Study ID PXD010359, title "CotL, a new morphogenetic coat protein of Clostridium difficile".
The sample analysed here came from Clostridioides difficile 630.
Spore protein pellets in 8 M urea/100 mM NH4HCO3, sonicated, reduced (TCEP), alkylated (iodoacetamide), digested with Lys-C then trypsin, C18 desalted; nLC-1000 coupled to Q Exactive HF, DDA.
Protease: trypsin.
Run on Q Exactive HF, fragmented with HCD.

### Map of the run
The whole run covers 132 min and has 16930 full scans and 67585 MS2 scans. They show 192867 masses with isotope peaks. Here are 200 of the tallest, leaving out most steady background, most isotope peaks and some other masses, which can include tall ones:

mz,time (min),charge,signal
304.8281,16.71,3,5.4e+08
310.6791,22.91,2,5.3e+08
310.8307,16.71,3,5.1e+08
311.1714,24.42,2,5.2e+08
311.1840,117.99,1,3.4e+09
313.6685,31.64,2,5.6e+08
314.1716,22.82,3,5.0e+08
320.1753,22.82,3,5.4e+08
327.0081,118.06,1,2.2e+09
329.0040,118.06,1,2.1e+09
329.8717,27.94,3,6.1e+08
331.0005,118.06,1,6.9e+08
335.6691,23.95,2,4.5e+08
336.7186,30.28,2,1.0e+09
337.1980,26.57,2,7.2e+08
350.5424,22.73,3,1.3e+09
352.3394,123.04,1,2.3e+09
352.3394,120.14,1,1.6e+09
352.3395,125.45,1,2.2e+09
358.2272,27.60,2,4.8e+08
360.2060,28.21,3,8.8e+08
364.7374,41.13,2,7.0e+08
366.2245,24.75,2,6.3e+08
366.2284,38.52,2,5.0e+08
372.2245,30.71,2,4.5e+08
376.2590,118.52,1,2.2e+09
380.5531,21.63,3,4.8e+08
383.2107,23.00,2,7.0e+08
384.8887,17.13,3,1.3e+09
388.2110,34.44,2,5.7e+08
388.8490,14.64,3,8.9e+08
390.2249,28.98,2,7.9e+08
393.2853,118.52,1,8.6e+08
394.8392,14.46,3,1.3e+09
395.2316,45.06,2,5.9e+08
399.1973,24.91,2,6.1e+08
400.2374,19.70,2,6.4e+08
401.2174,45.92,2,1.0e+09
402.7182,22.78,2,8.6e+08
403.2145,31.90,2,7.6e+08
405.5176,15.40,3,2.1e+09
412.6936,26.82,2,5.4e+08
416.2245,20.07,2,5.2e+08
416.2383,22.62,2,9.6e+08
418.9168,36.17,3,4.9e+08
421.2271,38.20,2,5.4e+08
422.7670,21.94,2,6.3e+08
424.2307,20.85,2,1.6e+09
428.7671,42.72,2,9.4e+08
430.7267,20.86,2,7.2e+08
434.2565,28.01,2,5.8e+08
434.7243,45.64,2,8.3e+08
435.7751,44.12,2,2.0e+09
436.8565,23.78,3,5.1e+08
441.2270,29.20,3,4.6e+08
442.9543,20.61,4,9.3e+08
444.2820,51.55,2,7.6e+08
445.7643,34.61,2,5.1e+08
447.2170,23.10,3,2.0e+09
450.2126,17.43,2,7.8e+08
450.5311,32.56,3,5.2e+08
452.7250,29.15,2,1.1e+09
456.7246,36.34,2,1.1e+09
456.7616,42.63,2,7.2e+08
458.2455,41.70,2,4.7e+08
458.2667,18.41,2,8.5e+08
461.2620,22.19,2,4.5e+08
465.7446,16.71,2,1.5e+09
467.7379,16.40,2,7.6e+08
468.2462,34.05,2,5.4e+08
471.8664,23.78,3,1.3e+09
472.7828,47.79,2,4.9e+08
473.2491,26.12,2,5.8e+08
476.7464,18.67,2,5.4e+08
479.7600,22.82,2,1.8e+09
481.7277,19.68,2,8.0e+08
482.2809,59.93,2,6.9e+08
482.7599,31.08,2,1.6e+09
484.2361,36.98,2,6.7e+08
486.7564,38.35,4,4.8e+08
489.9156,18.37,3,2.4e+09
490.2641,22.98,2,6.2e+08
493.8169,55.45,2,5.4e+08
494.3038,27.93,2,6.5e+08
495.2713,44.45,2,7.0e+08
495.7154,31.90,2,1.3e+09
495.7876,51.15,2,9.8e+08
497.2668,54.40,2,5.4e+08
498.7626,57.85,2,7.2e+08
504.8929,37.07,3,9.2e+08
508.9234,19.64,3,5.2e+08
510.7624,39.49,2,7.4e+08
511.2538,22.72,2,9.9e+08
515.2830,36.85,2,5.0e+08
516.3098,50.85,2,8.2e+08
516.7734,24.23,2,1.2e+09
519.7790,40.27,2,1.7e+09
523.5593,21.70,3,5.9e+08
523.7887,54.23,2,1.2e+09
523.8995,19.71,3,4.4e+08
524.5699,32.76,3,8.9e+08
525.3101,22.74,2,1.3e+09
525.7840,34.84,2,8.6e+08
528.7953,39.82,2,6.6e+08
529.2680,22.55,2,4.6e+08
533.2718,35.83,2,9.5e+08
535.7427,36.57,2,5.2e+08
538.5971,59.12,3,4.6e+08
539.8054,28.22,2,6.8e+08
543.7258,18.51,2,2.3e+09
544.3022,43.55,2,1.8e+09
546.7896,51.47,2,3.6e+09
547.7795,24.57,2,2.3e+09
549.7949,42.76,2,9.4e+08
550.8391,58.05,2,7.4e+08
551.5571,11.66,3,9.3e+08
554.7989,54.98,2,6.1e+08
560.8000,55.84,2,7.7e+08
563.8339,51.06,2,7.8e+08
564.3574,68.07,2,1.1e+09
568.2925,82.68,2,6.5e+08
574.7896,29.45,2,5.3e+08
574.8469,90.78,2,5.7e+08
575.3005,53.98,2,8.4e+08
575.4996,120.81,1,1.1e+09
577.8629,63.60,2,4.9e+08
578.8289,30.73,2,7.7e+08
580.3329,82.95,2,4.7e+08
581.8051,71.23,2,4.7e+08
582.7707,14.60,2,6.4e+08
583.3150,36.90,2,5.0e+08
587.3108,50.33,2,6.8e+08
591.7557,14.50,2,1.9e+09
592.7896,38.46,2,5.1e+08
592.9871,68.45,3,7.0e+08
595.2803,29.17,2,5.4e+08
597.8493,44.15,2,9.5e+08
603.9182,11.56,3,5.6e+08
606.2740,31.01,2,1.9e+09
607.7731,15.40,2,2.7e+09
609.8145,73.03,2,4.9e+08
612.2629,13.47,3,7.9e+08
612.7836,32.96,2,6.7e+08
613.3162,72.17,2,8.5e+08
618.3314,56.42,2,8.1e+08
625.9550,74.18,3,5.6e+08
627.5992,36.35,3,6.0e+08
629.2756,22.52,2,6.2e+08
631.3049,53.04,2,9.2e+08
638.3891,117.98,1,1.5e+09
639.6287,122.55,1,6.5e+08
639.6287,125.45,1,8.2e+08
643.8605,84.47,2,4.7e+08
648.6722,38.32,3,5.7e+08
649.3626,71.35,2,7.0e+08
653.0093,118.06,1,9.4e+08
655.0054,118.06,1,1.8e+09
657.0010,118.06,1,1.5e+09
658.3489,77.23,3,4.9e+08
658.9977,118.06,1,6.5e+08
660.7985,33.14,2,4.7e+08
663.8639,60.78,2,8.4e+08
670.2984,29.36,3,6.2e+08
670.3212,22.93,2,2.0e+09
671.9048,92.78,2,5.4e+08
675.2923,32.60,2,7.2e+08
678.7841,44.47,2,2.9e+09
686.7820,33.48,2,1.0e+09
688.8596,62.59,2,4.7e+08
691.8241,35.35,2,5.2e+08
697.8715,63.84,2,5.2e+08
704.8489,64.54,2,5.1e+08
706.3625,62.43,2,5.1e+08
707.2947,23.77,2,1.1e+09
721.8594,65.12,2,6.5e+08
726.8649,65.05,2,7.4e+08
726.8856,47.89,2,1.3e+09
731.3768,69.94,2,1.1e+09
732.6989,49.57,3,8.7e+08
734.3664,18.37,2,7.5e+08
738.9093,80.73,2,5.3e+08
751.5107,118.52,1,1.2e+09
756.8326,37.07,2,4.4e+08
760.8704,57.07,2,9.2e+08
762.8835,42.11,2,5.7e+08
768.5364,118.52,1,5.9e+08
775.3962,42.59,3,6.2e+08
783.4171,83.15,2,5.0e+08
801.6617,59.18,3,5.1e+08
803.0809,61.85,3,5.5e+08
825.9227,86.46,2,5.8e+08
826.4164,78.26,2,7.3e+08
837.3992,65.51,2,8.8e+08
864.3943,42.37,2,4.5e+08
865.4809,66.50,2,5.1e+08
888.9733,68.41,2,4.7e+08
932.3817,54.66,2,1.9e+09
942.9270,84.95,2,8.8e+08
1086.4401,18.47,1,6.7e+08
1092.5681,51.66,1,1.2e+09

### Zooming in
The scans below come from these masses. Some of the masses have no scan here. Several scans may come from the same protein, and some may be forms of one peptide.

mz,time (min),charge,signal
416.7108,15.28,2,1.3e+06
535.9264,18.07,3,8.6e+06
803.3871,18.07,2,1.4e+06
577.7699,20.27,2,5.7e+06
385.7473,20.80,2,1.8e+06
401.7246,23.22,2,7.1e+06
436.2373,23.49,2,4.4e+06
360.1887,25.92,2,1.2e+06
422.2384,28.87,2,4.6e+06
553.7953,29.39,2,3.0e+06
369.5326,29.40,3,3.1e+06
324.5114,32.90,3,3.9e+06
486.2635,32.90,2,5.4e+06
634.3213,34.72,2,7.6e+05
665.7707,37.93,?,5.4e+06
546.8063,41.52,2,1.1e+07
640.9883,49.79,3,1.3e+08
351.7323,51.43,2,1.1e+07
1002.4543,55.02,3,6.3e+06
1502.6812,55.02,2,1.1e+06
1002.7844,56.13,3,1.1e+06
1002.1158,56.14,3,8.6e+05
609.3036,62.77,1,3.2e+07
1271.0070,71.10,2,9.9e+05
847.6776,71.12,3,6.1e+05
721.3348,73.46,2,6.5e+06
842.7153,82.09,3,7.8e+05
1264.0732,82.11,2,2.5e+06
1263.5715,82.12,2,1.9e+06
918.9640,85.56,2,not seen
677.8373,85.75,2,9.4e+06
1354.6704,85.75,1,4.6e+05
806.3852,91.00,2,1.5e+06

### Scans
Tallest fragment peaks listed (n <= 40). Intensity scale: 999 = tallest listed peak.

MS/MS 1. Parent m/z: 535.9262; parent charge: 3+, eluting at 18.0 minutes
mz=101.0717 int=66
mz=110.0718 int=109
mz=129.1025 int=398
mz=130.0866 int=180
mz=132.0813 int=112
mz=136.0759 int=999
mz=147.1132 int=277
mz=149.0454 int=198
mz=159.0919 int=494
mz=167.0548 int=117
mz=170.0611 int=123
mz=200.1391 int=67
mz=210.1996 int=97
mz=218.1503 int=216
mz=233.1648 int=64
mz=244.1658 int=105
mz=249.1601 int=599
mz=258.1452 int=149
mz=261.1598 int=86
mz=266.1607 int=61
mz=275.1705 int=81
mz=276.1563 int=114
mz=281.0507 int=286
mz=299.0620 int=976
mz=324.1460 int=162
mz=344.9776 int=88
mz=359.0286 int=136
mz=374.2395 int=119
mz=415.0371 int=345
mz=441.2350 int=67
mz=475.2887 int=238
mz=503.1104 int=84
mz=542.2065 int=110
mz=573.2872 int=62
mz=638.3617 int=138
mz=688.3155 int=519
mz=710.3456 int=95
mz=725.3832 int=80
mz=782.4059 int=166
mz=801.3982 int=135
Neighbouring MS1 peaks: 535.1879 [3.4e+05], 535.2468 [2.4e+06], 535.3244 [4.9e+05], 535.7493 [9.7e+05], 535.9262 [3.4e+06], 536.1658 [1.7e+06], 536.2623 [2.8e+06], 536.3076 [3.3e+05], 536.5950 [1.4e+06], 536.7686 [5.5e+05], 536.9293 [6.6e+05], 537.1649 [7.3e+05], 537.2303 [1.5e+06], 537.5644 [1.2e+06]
Rank 1: WHKQEDGSYTGVAK
Certainty: 0.99
Other possibilities: nothing close
Peak labels:
ion	m/z
y1	147.11
y2	218.15
y4	374.24
y5	475.29
y7	725.38
y8	782.41
y13++	710.35
b2	324.15
y1-H2O	129.10
y1-NH3	130.09
y2-H2O	200.14
internal TGV	258.15
imm. Q	101.07
imm. H	110.07
imm. Y	136.08
imm. W	159.09

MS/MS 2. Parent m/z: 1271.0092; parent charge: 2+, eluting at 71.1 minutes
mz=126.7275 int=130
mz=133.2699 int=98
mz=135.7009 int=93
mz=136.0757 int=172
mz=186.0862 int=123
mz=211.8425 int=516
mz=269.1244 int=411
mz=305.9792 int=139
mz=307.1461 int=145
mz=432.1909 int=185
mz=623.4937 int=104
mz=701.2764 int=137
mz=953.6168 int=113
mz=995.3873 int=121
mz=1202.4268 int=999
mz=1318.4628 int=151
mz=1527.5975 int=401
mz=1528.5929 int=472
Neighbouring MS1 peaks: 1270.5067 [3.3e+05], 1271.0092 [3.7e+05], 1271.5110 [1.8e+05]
Rank 1: NATYAEDFTPLDPEC[+57.0215]DC[+57.0215]YAC[+57.0215]K as its M+1 isotope
Certainty: 0.90
Other possibilities: nothing close
Peak labels:
ion	m/z
y2	307.15
y5	701.28
y9	1202.43
y12	1527.60
b2	186.09
b3-H2O	269.12
b4-H2O	432.19
imm. Y	136.08
y12 M+1	1528.59

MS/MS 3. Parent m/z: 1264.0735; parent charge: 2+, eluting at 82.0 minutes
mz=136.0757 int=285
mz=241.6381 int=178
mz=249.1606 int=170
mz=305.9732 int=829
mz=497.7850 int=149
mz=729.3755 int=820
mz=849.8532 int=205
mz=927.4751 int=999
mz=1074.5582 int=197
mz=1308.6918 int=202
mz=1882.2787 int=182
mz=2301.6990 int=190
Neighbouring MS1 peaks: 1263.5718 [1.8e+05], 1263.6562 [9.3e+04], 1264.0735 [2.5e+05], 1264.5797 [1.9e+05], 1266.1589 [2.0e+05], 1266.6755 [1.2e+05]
Rank 1: YIGEYEGNEYYAFPTPEELNK as its M+1 isotope
Certainty: 0.60
Other possibilities: nothing close
Peak labels:
ion	m/z
y6	729.38
y8	927.48
y9	1074.56
a2	249.16
imm. Y	136.08

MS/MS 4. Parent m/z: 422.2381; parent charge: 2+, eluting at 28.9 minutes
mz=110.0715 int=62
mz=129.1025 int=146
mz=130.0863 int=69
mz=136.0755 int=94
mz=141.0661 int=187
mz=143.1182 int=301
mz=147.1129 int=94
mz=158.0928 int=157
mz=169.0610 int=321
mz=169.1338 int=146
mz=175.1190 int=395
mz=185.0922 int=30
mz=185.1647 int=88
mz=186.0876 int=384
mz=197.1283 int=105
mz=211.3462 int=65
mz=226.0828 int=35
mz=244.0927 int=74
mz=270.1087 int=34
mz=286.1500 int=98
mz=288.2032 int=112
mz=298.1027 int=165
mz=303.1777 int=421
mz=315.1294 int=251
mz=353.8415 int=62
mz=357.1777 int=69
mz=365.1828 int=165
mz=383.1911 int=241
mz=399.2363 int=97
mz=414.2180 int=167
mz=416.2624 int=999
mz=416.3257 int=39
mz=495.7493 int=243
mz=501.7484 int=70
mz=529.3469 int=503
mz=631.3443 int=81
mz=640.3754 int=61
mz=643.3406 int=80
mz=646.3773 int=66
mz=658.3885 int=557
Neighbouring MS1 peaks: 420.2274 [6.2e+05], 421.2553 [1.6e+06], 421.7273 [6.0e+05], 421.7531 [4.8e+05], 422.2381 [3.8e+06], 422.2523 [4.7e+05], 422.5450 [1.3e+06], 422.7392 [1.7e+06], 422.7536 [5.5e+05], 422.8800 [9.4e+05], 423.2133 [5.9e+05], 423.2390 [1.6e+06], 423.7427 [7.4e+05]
Rank 1: ANEILGAR
Certainty: 0.90
Other possibilities: ANELIQR (prob. 0.05)
More than one sequence is compatible with the scan.
Peak labels, taking the likeliest candidate:
ion	m/z
y1	175.12
y3	303.18
y4	416.26
y5	529.35
y6	658.39
b2	186.09
b3	315.13
y3-NH3	286.15
y4-NH3	399.24
y6-H2O	640.38
b2-NH3	169.06
b3-NH3	298.10
a2	158.09
internal NE-H2O	226.08
internal NE	244.09
internal NEI	357.18

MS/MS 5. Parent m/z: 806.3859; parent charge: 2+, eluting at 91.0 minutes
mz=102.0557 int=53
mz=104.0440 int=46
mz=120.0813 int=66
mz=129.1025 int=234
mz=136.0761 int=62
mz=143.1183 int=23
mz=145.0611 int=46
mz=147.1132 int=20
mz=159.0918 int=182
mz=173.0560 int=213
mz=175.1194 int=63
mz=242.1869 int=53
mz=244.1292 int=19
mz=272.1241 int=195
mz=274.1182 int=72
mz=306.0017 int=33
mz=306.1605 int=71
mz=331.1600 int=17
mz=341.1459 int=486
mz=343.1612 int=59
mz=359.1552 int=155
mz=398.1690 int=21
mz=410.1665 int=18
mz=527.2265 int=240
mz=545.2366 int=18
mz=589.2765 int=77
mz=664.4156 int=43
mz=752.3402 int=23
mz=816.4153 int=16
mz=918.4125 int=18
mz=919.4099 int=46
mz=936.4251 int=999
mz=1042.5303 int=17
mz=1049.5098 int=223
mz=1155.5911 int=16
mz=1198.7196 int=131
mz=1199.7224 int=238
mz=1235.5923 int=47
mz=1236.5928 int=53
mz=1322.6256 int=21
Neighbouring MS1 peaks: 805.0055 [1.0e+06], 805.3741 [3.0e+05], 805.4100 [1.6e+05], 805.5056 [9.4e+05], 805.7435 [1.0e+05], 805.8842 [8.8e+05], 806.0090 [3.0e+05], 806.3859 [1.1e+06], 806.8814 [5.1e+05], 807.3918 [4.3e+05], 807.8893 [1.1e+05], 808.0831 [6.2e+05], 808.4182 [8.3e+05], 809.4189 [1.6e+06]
Rank 1: unknown

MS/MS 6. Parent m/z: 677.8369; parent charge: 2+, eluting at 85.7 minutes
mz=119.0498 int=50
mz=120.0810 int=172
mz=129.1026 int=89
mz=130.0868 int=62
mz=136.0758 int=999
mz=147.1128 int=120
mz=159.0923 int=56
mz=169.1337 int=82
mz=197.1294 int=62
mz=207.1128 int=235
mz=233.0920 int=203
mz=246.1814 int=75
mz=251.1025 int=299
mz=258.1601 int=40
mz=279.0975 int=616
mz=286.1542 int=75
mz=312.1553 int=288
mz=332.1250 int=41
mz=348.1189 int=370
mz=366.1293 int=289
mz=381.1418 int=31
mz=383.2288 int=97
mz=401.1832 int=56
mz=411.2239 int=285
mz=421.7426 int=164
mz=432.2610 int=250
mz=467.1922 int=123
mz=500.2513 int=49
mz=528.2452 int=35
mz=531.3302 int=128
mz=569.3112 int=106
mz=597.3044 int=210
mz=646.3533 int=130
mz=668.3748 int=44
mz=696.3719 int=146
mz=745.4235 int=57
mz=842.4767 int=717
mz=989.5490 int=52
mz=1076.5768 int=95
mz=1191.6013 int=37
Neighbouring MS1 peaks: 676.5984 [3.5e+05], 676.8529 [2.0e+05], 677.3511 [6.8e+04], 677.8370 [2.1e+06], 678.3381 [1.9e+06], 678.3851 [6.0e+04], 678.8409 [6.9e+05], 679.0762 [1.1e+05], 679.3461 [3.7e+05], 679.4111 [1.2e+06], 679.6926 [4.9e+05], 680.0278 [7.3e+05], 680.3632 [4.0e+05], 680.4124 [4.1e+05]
Rank 1: YDSFPVDVWVK
Certainty: 0.99
Other possibilities: nothing close
Peak labels:
ion	m/z
y1	147.11
y2	246.18
y3	432.26
y4	531.33
y5	646.35
y6	745.42
y7	842.48
y7++	421.74
y8	989.55
y9	1076.58
y10	1191.60
b2	279.10
b3	366.13
y1-H2O	129.10
y1-NH3	130.09
b3-H2O	348.12
a2	251.10
internal PV-CO	169.13
internal PV	197.13
internal VW-CO	258.16
internal VW	286.15
internal PVD	312.16
internal DVW	401.18
internal PVDV	411.22
internal VDVW	500.25
internal PVDVW	597.30
internal PVDVWV	696.37
imm. F	120.08
imm. Y	136.08
imm. W	159.09

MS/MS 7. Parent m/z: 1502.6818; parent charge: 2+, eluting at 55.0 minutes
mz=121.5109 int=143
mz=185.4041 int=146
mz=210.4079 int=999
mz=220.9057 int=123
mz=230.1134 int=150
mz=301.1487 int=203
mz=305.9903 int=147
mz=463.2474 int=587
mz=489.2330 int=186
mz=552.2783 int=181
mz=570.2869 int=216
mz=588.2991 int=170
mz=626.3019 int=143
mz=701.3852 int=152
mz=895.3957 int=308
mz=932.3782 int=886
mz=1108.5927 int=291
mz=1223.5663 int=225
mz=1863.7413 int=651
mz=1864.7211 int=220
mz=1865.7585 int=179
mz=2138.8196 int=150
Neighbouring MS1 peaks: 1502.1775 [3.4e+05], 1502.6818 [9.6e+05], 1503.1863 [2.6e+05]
Rank 1: STTQAVIENNDEVSEYTNLSTEDC[+57.0215]RK as its M+1 isotope
Certainty: 0.60
Other possibilities: nothing close
Peak labels:
ion	m/z
y3	463.25
y7	895.40
y10	1223.57
b5	489.23
b6	588.30
b7	701.39
b6-H2O	570.29
internal TQA	301.15

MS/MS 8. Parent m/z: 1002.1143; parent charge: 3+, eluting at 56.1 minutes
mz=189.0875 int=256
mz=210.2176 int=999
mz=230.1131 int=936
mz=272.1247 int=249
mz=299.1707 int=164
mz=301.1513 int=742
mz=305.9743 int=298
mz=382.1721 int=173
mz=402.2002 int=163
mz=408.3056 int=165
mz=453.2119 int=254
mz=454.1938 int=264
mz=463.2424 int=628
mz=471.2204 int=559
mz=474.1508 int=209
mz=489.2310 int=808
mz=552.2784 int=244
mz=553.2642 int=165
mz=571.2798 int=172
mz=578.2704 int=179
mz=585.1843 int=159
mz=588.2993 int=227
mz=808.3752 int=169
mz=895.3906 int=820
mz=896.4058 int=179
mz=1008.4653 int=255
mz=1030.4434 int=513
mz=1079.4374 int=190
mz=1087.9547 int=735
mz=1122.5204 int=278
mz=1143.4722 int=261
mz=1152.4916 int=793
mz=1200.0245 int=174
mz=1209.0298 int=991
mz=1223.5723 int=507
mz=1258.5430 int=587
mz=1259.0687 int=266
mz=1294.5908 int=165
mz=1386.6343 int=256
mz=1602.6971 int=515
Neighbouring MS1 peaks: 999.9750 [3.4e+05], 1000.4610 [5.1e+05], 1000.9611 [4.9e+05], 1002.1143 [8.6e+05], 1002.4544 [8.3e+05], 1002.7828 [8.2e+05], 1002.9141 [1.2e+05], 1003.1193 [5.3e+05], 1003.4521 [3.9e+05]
Rank 1: STTQAVIEN[+0.9840]NDEVSEYTNLSTEDC[+57.0215]RK
Certainty: 0.90
Other possibilities: STTQAVIENN[+0.9840]DEVSEYTNLSTEDC[+57.0215]RK (prob. 0.05)
The peaks do not settle the modification site.
Peak labels, taking the likeliest candidate:
ion	m/z
y3	463.24
y4	578.27
y6	808.38
y7	895.39
y8	1008.47
y9	1122.52
y10	1223.57
y11	1386.63
y13	1602.70
y17++	1030.44
y18++	1087.95
y19++	1152.49
y20++	1209.03
y21++	1258.54
b2	189.09
b5	489.23
b6	588.30
y18-NH3++	1079.44
y19-H2O++	1143.47
y20-H2O++	1200.02
b3-H2O	272.12
b5-H2O	471.22
b6-NH3	571.28
internal TQ	230.11
internal QAV	299.17
internal TQA	301.15
internal TTQA	402.20

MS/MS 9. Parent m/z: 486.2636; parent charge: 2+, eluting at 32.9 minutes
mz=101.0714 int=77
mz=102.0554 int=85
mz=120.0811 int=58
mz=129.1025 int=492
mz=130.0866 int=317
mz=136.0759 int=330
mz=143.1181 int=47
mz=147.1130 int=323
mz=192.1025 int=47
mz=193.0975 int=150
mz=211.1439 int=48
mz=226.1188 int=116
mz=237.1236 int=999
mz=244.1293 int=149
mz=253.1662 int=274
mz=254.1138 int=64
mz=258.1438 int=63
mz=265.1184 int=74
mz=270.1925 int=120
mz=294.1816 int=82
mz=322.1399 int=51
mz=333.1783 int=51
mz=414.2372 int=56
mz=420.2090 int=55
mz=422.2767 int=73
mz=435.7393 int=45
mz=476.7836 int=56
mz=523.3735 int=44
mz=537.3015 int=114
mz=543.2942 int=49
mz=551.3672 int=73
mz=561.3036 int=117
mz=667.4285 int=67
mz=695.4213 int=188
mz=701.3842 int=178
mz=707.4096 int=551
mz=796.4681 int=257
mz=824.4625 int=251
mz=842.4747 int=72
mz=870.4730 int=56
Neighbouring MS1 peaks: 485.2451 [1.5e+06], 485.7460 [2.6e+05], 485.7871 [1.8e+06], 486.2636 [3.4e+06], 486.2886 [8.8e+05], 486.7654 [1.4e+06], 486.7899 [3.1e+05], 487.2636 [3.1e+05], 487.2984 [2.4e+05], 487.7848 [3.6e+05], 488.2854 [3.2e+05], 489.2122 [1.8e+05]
Rank 1: TYGIDKFK
Certainty: 0.99
Other possibilities: nothing close
Peak labels:
ion	m/z
y1	147.11
y2	294.18
y3	422.28
y4	537.30
y6	707.41
y7	870.47
y7++	435.74
b2	265.12
b3	322.14
y1-H2O	129.10
y1-NH3	130.09
a2	237.12
internal DK	244.13
internal GIDK	414.24
imm. F	120.08
imm. Y	136.08

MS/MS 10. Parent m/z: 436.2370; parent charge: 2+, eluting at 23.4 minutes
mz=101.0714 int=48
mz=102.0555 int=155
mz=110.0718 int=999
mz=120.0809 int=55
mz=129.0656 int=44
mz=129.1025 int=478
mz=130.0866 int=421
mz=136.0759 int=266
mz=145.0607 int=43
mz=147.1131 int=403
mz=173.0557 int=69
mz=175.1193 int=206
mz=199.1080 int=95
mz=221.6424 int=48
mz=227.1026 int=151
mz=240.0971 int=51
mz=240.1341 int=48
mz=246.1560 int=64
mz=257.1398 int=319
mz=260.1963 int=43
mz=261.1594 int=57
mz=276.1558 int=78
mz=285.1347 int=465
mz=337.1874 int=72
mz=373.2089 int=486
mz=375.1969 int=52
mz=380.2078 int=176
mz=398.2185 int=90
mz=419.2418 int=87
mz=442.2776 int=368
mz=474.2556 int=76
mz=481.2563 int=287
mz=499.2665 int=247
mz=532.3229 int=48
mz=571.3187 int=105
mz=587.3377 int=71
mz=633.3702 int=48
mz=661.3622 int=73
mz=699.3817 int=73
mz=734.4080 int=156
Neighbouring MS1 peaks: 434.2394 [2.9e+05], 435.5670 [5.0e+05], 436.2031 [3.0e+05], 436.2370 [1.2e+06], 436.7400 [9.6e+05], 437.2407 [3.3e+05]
Rank 1: HFLTPEK
Certainty: 0.99
Other possibilities: nothing close
Peak labels:
ion	m/z
y1	147.11
y2	276.16
y3	373.21
y4	474.26
y5	587.34
y6	734.41
b2	285.13
b3	398.22
b4	499.27
y1-H2O	129.10
y1-NH3	130.09
b3-H2O	380.21
b4-H2O	481.26
a2	257.14
internal TP	199.11
internal PE	227.10
internal FL	261.16
imm. E	102.06
imm. H	110.07
imm. F	120.08

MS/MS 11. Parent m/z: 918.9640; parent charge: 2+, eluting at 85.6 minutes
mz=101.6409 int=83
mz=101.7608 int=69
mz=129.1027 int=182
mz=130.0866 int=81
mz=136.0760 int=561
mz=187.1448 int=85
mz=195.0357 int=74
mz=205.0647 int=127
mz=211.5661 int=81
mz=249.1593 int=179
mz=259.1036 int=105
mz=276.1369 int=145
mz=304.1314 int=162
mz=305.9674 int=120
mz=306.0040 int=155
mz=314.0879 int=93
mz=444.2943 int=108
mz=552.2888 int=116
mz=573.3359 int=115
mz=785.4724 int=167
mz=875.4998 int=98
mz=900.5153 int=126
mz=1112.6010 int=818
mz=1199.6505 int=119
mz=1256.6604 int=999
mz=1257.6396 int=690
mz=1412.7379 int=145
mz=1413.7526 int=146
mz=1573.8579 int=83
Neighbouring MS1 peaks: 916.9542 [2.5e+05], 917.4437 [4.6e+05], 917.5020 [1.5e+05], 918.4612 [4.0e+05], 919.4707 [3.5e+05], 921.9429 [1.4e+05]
Rank 1: YLM[+15.9949]GVGSPDDLVEGVIR as its M+1 isotope
Certainty: 0.99
Other possibilities: nothing close
Peak labels:
ion	m/z
y4	444.29
y5	573.34
y8	900.52
y10	1112.60
y11	1199.65
y12	1256.66
y14	1412.74
a2	249.16
internal M[+15.9949]G	205.06
internal M[+15.9949]GV	304.13
imm. Y	136.08
y14 M+1	1413.75

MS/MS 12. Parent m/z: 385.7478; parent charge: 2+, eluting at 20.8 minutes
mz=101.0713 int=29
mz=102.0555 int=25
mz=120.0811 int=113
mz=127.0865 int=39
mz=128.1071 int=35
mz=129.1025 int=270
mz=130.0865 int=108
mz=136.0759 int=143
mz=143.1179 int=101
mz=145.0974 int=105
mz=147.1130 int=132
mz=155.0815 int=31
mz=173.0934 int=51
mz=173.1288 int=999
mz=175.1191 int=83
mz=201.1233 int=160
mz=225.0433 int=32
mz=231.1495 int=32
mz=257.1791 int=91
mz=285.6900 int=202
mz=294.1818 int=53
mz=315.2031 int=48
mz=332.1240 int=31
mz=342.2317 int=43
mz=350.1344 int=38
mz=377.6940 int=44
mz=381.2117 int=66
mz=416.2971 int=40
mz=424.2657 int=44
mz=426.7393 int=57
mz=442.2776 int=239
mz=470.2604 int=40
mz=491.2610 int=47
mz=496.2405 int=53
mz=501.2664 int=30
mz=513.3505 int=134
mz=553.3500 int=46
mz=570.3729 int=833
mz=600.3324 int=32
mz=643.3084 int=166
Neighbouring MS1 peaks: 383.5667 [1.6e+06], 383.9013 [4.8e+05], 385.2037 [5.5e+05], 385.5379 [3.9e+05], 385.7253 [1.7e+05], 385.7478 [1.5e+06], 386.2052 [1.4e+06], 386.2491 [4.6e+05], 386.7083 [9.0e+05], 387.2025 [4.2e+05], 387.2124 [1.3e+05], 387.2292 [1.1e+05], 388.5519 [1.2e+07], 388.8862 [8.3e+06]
Rank 1: SLGPLRK
Certainty: 0.99
Other possibilities: nothing close
Peak labels:
ion	m/z
y1	147.11
y3	416.30
y4	513.35
y4++	257.18
y5	570.37
y5++	285.69
y6++	342.23
b2	201.12
y1-H2O	129.10
y1-NH3	130.09
y5-NH3	553.35
a2	173.13
internal GP-CO	127.09
internal GP	155.08
internal GPLR	424.27

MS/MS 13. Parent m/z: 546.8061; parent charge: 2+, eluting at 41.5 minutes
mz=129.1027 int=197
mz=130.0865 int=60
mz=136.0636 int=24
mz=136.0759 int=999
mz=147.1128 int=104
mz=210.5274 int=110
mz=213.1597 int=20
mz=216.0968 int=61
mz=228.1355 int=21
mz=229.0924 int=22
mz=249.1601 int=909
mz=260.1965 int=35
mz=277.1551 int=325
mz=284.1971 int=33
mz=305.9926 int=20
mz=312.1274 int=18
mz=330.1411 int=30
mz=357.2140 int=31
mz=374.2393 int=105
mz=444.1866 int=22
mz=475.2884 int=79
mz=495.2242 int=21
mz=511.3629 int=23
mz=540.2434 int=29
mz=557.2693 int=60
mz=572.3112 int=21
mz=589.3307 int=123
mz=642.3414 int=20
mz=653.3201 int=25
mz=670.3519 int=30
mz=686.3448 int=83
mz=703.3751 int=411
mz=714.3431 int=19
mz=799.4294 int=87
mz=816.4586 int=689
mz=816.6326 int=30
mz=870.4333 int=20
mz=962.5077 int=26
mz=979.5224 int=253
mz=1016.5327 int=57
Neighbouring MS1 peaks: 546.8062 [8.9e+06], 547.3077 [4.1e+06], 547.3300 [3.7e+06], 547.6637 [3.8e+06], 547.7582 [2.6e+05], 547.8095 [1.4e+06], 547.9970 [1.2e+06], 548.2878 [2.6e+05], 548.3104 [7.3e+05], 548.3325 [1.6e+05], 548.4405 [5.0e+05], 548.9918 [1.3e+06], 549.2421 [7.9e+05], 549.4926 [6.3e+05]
Rank 1: IYLNNTNLK
Certainty: 0.99
Other possibilities: nothing close
Peak labels:
ion	m/z
y1	147.11
y2	260.20
y3	374.24
y4	475.29
y5	589.33
y6	703.38
y7	816.46
y8	979.52
b2	277.16
y1-H2O	129.10
y1-NH3	130.09
y3-NH3	357.21
y6-NH3	686.34
y7-NH3	799.43
a2	249.16
internal NT	216.10
internal LN	228.14
internal NN	229.09
internal NNT	330.14
internal NNTN	444.19
imm. Y	136.08

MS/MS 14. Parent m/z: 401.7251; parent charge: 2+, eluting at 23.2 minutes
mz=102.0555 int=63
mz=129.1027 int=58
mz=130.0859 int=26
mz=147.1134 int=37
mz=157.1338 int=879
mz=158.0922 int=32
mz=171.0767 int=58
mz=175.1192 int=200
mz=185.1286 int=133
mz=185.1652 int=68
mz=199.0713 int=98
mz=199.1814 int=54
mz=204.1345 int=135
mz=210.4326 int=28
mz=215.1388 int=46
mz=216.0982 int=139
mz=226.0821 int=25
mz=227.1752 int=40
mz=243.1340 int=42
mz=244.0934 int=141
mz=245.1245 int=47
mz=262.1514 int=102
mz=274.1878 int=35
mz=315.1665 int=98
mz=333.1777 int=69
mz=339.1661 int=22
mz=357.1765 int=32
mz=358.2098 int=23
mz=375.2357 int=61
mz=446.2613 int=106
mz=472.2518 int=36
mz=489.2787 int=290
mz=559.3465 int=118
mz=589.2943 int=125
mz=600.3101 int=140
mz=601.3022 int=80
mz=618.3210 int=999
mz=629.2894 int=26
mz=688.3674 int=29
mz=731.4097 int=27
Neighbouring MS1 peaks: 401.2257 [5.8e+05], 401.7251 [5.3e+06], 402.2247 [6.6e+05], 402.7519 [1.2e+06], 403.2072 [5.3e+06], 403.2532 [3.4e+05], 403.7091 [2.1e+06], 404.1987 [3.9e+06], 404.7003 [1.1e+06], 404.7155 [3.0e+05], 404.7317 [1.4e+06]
Rank 1: AIENLSR
Certainty: 0.99
Other possibilities: nothing close
Peak labels:
ion	m/z
y1	175.12
y2	262.15
y3	375.24
y4	489.28
y5	618.32
y6	731.41
b2	185.13
y1-NH3	158.09
y2-NH3	245.12
y3-NH3	358.21
y4-NH3	472.25
y5-H2O	600.31
a2	157.13
internal IE-CO	215.14
internal EN-CO	216.10
internal EN-H2O	226.08
internal IE	243.13
internal EN	244.09
internal NLS	315.17
internal IEN-H2O	339.17
internal IEN	357.18
imm. E	102.06

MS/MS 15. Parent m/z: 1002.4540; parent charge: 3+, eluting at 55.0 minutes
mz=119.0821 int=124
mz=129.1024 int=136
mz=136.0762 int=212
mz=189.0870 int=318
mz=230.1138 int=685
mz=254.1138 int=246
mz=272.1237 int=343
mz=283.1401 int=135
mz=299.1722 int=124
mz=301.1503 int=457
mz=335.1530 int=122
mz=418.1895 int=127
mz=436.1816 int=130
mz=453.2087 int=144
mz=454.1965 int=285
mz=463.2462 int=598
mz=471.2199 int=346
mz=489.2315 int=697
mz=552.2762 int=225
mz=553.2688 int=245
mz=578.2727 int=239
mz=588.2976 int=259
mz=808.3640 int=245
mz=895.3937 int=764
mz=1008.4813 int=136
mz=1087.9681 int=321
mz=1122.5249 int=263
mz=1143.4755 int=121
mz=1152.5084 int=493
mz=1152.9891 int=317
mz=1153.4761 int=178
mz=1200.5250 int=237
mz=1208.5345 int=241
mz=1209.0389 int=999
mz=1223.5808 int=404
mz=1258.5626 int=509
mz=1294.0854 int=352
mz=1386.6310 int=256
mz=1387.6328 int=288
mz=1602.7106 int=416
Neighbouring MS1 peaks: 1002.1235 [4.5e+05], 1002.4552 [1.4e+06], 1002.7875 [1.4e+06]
Rank 1: STTQAVIENN[+0.9840]DEVSEYTNLSTEDC[+57.0215]RK as its M+1 isotope
Certainty: 0.45
Other possibilities: STTQAVIEN[+0.9840]NDEVSEYTNLSTEDC[+57.0215]RK as its M+1 isotope (prob. 0.40)
Peak labels, taking the likeliest candidate:
ion	m/z
y3	463.25
y4	578.27
y6	808.36
y7	895.39
y8	1008.48
y9	1122.52
y10	1223.58
y11	1386.63
y13	1602.71
y18++	1087.97
y20++	1209.04
y21++	1258.56
y22++	1294.09
b2	189.09
b4	418.19
b5	489.23
b6	588.30
y1-H2O	129.10
y19-H2O++	1143.48
y20-NH3++	1200.53
b3-H2O	272.12
b5-H2O	471.22
internal TQ	230.11
internal TQA-H2O	283.14
internal QAV	299.17
internal TQA	301.15
imm. Y	136.08
y11 M+1	1387.63

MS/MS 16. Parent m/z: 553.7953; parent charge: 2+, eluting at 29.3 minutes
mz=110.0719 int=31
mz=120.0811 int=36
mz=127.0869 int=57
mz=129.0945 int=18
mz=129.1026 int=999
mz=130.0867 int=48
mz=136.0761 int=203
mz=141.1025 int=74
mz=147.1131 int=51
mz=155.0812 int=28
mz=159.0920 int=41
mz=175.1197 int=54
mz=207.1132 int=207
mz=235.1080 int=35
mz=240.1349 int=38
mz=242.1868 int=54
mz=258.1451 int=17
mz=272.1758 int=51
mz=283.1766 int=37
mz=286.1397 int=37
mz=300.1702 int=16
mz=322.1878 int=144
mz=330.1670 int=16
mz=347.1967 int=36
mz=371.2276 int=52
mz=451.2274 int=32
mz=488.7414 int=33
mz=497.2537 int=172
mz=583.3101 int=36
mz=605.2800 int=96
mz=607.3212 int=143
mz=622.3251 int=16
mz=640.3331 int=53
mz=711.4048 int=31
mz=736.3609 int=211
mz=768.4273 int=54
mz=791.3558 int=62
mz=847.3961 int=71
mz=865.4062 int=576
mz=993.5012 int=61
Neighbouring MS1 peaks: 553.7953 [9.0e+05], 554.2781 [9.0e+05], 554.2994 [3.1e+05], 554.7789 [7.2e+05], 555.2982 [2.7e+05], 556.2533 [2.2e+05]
Rank 1: IKEEGVEFR
Certainty: 0.99
Other possibilities: nothing close
Peak labels:
ion	m/z
y1	175.12
y2	322.19
y3	451.23
y5	607.32
y6	736.36
y7	865.41
y8	993.50
y8++	497.25
b2	242.19
b3	371.23
y7-H2O	847.40
y8-NH3++	488.74
internal KE-H2O	240.13
internal KE	258.15
internal EGV	286.14
imm. F	120.08

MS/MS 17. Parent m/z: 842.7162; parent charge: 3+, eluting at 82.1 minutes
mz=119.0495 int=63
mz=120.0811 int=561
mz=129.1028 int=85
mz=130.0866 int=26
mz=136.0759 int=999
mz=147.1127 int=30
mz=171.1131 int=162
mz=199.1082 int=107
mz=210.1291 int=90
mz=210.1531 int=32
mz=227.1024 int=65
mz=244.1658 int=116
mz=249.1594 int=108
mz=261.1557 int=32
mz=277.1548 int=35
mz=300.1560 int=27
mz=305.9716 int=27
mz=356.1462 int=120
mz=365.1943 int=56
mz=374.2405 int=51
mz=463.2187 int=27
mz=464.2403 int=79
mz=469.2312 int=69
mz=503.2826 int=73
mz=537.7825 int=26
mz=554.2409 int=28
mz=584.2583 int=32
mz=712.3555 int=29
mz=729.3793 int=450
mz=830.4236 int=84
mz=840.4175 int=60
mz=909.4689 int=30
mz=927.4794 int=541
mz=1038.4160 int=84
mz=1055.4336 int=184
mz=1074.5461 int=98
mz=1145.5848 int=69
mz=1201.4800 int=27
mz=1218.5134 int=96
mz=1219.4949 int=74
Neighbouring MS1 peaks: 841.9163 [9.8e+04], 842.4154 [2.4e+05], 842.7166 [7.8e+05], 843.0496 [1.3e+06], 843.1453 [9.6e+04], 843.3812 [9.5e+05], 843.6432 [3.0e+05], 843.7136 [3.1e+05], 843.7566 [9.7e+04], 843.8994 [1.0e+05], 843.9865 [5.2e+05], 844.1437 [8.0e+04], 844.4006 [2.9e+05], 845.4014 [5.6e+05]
Rank 1: YIGEYEGNEYYAFPTPEELNK
Certainty: 0.99
Other possibilities: nothing close
Peak labels:
ion	m/z
y1	147.11
y2	261.16
y3	374.24
y4	503.28
y6	729.38
y6++	365.19
y7	830.42
y8	927.48
y8++	464.24
y9	1074.55
y9++	537.78
y10	1145.58
b2	277.15
b4	463.22
b9	1055.43
y1-H2O	129.10
y1-NH3	130.09
y6-NH3	712.36
y8-H2O	909.47
b10-NH3	1201.48
a2	249.16
internal IG	171.11
internal PT	199.11
internal PE	227.10
internal IGE	300.16
internal PEE	356.15
internal PEEL	469.23
imm. F	120.08
imm. Y	136.08

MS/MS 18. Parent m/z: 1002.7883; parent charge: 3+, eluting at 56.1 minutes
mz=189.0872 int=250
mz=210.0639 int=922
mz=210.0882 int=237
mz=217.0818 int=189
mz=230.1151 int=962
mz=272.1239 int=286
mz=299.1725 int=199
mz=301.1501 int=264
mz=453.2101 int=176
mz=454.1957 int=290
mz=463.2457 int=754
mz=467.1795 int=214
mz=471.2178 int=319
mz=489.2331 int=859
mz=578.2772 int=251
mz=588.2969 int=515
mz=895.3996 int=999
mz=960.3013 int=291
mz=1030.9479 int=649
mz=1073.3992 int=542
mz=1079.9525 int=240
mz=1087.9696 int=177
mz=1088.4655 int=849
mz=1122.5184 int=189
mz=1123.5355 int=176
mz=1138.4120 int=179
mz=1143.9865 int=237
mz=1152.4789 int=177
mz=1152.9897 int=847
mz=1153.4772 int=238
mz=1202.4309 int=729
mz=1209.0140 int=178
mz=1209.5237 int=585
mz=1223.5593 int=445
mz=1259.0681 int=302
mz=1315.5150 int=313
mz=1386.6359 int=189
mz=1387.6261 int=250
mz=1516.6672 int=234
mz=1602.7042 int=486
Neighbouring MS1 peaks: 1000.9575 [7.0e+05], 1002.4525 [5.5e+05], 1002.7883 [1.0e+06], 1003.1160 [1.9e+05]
Rank 1: STTQAVIENN[+0.9840]DEVSEYTNLSTEDC[+57.0215]RK as its M+2 isotope
Certainty: 0.70
Other possibilities: STTQAVIEN[+0.9840]NDEVSEYTNLSTEDC[+57.0215]RK as its M+2 isotope (prob. 0.20)
Peak labels, taking the likeliest candidate:
ion	m/z
y3	463.25
y4	578.28
y7	895.40
y9	1122.52
y10	1223.56
y11	1386.64
y13	1602.70
y17++	1030.95
y18++	1087.97
y19++	1152.48
y20++	1209.01
b2	189.09
b5	489.23
b6	588.30
y19-NH3++	1143.99
b3-H2O	272.12
b5-H2O	471.22
internal SE	217.08
internal TQ	230.12
internal QAV	299.17
internal TQA	301.15
y18++ M+1	1088.47
y19++ M+1	1152.99
y20++ M+1	1209.52

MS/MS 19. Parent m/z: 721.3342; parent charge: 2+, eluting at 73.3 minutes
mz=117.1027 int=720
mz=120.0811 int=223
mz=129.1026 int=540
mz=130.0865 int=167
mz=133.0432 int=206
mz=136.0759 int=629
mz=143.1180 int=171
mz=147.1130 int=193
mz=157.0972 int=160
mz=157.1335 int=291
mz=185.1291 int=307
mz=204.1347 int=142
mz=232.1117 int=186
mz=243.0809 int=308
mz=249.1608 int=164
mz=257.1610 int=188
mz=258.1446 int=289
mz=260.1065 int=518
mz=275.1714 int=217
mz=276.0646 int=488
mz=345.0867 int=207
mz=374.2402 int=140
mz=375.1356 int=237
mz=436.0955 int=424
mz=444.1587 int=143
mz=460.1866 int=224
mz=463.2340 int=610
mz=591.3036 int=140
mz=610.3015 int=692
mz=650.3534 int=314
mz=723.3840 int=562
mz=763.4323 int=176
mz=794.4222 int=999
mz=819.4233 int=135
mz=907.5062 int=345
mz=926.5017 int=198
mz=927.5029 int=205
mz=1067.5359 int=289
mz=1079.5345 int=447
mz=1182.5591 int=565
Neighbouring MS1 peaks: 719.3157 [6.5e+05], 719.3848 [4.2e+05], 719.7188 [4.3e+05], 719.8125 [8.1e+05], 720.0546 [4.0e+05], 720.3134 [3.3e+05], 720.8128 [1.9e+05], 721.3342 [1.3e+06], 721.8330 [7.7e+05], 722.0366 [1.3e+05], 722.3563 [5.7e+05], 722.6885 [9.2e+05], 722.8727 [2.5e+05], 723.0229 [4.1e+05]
Rank 1: VC[+57.0215]DC[+57.0215]IALFGMQK
Certainty: 0.99
Other possibilities: nothing close
Peak labels:
ion	m/z
y1	147.11
y2	275.17
y4	463.23
y5	610.30
y6	723.38
y7	794.42
y8	907.51
y9	1067.54
y10	1182.56
b2	260.11
b3	375.14
y1-H2O	129.10
y1-NH3	130.09
y2-H2O	257.16
y2-NH3	258.14
a2	232.11
internal IA-CO	157.13
internal IA	185.13
internal C[+57.0215]D	276.06
internal C[+57.0215]DC[+57.0215]	436.10
internal DC[+57.0215]IA	460.19
imm. F	120.08
imm. C(cam)	133.04

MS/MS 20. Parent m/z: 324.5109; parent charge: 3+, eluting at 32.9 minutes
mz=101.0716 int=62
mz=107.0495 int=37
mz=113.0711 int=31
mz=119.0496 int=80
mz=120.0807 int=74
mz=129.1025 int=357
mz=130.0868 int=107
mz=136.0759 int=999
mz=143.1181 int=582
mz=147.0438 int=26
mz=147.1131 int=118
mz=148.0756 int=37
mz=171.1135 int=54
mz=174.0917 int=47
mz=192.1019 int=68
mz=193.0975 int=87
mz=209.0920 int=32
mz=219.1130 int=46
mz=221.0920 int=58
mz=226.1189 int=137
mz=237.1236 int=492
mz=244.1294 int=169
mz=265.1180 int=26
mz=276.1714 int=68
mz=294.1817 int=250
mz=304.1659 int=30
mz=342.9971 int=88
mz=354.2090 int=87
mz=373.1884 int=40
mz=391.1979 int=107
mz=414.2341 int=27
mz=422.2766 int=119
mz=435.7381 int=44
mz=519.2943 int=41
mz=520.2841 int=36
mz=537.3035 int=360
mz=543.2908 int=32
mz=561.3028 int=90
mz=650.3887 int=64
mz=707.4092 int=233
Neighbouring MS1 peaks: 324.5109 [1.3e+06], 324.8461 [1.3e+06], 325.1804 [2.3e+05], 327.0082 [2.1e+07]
Same neutral mass as scan 9, at another charge and at about the same time. The peaks in common include scan 9's b2, y1, y2, y3, y4, y6 and y7++.
Rank 1: TYGIDKFK
Certainty: 0.99
Other possibilities: nothing close
Peak labels:
ion	m/z
y1	147.11
y2	294.18
y3	422.28
y4	537.30
y5	650.39
y6	707.41
y6++	354.21
y7++	435.74
b2	265.12
y1-H2O	129.10
y1-NH3	130.09
y2-H2O	276.17
y4-H2O	519.29
a2	237.12
internal GI-CO	143.12
internal GI	171.11
internal YG-CO	193.10
internal YG	221.09
internal DK	244.13
internal DKF	391.20
internal GIDK	414.23
imm. F	120.08
imm. Y	136.08

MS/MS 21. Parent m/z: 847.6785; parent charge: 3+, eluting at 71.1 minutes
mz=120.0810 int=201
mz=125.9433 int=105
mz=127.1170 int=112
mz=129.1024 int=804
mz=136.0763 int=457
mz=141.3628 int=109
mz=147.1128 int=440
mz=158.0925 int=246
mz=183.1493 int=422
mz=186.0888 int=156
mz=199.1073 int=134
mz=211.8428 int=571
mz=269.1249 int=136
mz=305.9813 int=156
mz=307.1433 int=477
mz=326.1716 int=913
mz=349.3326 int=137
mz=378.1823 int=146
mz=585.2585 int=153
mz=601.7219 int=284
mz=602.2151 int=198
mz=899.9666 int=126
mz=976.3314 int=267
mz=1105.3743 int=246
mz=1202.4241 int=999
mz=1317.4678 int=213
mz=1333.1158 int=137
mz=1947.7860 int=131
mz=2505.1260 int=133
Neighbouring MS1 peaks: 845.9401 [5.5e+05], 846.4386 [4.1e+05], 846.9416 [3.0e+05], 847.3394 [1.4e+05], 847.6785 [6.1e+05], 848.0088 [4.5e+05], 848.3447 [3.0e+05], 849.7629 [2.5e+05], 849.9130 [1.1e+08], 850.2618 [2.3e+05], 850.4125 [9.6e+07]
Rank 1: NATYAEDFTPLDPEC[+57.0215]DC[+57.0215]YAC[+57.0215]K as its M+1 isotope
Certainty: 0.90
Other possibilities: nothing close
Peak labels:
ion	m/z
y1	147.11
y2	307.14
y3	378.18
y7	976.33
y8	1105.37
y9	1202.42
y9++	601.72
y10	1317.47
b2	186.09
y1-H2O	129.10
b3-H2O	269.12
a2	158.09
internal TP	199.11
internal PLD	326.17
imm. F	120.08
imm. Y	136.08

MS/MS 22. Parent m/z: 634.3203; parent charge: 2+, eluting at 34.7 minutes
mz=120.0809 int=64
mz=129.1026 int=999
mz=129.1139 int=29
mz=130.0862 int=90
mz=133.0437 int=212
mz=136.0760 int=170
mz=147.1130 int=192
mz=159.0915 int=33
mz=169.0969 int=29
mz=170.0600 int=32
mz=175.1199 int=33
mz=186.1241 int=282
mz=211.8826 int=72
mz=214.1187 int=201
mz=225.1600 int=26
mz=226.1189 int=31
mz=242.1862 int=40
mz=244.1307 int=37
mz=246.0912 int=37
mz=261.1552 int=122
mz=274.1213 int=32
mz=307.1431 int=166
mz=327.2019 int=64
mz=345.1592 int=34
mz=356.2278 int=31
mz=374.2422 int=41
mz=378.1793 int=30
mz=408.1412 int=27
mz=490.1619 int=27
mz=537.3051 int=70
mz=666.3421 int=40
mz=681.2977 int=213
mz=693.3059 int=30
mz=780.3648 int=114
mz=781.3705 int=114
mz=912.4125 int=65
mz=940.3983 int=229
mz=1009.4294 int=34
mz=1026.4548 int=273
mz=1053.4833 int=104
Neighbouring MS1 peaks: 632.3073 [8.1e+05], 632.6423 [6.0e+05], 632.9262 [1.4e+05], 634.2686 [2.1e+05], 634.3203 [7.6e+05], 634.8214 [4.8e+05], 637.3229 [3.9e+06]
Rank 1: LKNMDEYLNK
Certainty: 0.99
Other possibilities: nothing close
Peak labels:
ion	m/z
y1	147.11
y2	261.16
y3	374.24
y4	537.31
y5	666.34
y6	781.37
y7	912.41
y8	1026.45
b2	242.19
b3	356.23
y1-H2O	129.10
y1-NH3	130.09
y2-NH3	244.13
y8-NH3	1009.43
b2-NH3	225.16
internal DEY	408.14
internal NMDE	490.16
imm. Y	136.08
Probable co-eluting peptide: NVIC[+57.0215]VGTTSC[+57.0215]R (2+), giving y1 175.12, b2 214.12, b3 327.20, y6 681.30, y7 780.36, y8 940.40, y9 1053.48

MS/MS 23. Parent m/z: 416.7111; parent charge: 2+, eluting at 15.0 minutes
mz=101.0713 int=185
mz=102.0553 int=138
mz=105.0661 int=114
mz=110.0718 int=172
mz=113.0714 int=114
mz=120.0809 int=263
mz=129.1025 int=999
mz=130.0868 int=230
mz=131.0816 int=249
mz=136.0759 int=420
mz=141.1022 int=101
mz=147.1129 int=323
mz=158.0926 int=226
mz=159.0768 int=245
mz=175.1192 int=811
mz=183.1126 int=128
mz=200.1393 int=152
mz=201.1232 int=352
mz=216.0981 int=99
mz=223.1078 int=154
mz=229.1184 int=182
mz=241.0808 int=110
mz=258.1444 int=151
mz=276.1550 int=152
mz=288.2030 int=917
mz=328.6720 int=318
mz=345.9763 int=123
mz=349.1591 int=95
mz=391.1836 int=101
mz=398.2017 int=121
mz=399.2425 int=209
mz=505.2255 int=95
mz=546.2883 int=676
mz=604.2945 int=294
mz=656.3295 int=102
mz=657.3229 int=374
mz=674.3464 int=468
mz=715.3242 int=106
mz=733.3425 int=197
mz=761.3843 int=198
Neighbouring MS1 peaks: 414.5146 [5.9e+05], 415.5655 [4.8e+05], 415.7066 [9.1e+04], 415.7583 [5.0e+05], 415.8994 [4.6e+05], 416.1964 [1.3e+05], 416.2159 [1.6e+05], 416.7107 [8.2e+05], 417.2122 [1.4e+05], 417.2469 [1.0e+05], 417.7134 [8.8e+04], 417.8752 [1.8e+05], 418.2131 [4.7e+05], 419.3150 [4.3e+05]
Rank 1: ASQEEIR
Certainty: 0.90
Other possibilities: nothing close
Peak labels:
ion	m/z
y1	175.12
y2	288.20
y4	546.29
y5	674.35
y6	761.38
b2	159.08
y1-NH3	158.09
y5-NH3	657.32
y5-H2O++	328.67
a2	131.08
internal SQ	216.10
imm. Q	101.07
imm. E	102.06

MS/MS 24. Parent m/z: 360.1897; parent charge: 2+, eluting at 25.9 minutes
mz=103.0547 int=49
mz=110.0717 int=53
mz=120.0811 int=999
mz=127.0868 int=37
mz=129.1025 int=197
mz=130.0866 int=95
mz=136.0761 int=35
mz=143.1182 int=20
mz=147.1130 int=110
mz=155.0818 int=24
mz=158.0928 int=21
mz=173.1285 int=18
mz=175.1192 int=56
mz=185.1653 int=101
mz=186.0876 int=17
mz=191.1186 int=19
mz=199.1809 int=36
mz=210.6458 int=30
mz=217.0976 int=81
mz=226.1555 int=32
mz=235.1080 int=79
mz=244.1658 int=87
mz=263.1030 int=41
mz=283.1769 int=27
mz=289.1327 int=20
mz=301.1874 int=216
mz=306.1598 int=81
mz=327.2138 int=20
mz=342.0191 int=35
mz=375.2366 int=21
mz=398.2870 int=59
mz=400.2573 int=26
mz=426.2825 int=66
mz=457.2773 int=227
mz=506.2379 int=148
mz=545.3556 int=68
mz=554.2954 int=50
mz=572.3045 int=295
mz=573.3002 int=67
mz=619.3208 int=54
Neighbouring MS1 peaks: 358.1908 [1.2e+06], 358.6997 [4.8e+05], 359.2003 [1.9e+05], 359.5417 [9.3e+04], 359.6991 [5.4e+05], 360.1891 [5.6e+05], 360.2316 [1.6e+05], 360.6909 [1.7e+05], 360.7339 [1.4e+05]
Rank 1: FN[+0.9840]GVGPK
Certainty: 0.99
Other possibilities: nothing close
Peak labels:
ion	m/z
y1	147.11
y2	244.17
y3	301.19
y4	400.26
y5	457.28
y6	572.30
b2	263.10
y1-H2O	129.10
y1-NH3	130.09
y2-H2O	226.16
y3-H2O	283.18
a2	235.11
internal GP-CO	127.09
internal GP	155.08
imm. F	120.08

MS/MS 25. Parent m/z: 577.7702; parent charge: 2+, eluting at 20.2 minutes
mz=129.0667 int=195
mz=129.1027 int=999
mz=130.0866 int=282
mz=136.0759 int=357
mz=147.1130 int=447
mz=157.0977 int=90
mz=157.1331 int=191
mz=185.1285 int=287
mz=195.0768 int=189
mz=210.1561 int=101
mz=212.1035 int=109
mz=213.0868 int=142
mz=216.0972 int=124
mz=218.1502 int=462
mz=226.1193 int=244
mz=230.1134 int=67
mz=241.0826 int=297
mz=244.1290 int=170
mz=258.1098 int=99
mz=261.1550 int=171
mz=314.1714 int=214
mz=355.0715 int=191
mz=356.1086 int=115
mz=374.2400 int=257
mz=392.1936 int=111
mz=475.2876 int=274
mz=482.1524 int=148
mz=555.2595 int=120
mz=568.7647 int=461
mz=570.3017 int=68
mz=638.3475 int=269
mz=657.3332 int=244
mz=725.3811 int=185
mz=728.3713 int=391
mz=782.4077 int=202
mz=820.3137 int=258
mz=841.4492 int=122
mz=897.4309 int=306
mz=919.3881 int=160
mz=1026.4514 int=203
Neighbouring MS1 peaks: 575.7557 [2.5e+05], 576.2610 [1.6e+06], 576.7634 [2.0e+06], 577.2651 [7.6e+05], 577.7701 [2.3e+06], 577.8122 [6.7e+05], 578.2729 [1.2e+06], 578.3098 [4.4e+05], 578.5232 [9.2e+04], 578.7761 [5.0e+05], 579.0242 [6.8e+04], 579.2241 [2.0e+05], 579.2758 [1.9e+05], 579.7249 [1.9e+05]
Relative to scan 1, the neutral mass is about 451.23 Da lighter. The peaks in common include that scan's y1, y2, y4, y5, y7 and y8.
Rank 1: QEDGSYTGVAK
Certainty: 0.99
Other possibilities: nothing close
Peak labels:
ion	m/z
y1	147.11
y2	218.15
y4	374.24
y5	475.29
y6	638.35
y7	725.38
y8	782.41
y9	897.43
b2	258.11
y1-H2O	129.10
y1-NH3	130.09
b2-NH3	241.08
b3-NH3	356.11
b8-H2O	820.31
b9-H2O	919.39
a2	230.11
p-H2O++	568.76
internal GV	157.10
imm. Y	136.08

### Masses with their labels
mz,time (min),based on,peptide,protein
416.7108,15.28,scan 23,ASQEEIR,DNA-(apurinic or apyrimidinic site) lyase (Q18CT2)
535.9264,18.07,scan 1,WHKQEDGSYTGVAK,DNA-(apurinic or apyrimidinic site) lyase (Q18CT2)
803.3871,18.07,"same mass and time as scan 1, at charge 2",WHKQEDGSYTGVAK,DNA-(apurinic or apyrimidinic site) lyase (Q18CT2)
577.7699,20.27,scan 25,QEDGSYTGVAK,DNA-(apurinic or apyrimidinic site) lyase (Q18CT2)
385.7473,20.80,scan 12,SLGPLRK,tgt
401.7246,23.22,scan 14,AIENLSR,DNA-(apurinic or apyrimidinic site) lyase (Q18CT2)
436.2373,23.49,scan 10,HFLTPEK,tgt
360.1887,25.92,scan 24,FN[+0.9840]GVGPK,DNA-(apurinic or apyrimidinic site) lyase (Q18CT2)
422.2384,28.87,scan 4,ANEILGAR,tgt
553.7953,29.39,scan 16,IKEEGVEFR,tgt
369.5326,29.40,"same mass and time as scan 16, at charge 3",IKEEGVEFR,tgt
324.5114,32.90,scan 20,TYGIDKFK,DNA-(apurinic or apyrimidinic site) lyase (Q18CT2)
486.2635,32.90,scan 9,TYGIDKFK,DNA-(apurinic or apyrimidinic site) lyase (Q18CT2)
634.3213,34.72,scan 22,LKNMDEYLNK,DNA-(apurinic or apyrimidinic site) lyase (Q18CT2)
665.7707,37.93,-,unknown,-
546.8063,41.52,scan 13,IYLNNTNLK,DNA-(apurinic or apyrimidinic site) lyase (Q18CT2)
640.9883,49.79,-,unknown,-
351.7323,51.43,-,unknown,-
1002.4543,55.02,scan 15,STTQAVIENN[+0.9840]DEVSEYTNLSTEDC[+57.0215]RK as its M+1 isotope (uncertain),DNA-(apurinic or apyrimidinic site) lyase (Q18CT2)
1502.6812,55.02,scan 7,STTQAVIENNDEVSEYTNLSTEDC[+57.0215]RK as its M+1 isotope (uncertain),"DNA-(apurinic or apyrimidinic site) lyase (Q18CT2), if the peptide is right"
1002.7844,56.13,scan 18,STTQAVIENN[+0.9840]DEVSEYTNLSTEDC[+57.0215]RK as its M+2 isotope (uncertain),DNA-(apurinic or apyrimidinic site) lyase (Q18CT2)
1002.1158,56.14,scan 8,STTQAVIEN[+0.9840]NDEVSEYTNLSTEDC[+57.0215]RK (site uncertain),DNA-(apurinic or apyrimidinic site) lyase (Q18CT2)
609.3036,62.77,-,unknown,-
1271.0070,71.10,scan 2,NATYAEDFTPLDPEC[+57.0215]DC[+57.0215]YAC[+57.0215]K as its M+1 isotope,tgt
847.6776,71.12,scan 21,NATYAEDFTPLDPEC[+57.0215]DC[+57.0215]YAC[+57.0215]K as its M+1 isotope,tgt
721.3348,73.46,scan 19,VC[+57.0215]DC[+57.0215]IALFGMQK,DNA-(apurinic or apyrimidinic site) lyase (Q18CT2)
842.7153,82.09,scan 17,YIGEYEGNEYYAFPTPEELNK,DNA-(apurinic or apyrimidinic site) lyase (Q18CT2)
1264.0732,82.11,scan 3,YIGEYEGNEYYAFPTPEELNK as its M+1 isotope (uncertain),"DNA-(apurinic or apyrimidinic site) lyase (Q18CT2), if the peptide is right"
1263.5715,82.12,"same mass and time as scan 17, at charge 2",YIGEYEGNEYYAFPTPEELNK,DNA-(apurinic or apyrimidinic site) lyase (Q18CT2)
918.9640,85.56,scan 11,YLM[+15.9949]GVGSPDDLVEGVIR as its M+1 isotope,tgt
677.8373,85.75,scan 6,YDSFPVDVWVK,DNA-(apurinic or apyrimidinic site) lyase (Q18CT2)
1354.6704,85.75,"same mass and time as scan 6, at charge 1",YDSFPVDVWVK,DNA-(apurinic or apyrimidinic site) lyase (Q18CT2)
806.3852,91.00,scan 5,unknown,-

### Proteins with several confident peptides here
- Scans 1, 6, 8, 9, 13, 14, 15, 17, 18, 19, 20, 22, 23, 24 and 25: 12 peptides of DNA-(apurinic or apyrimidinic site) lyase (CD630_01910, Q18CT2). These scans cover residues 32-45, 58-66, 89-98, 134-140, 145-172, 185-210, 215-244 and 263-270 of its 291 residues. Scans 3 and 7 may belong here too.
- Scans 2, 4, 10, 11, 12, 16 and 21: 6 peptides of Queuine tRNA-ribosyltransferase (tgt, Q183P1). These scans cover residues 102-117, 125-131, 246-262, 292-312 and 325-332 of its 373 residues.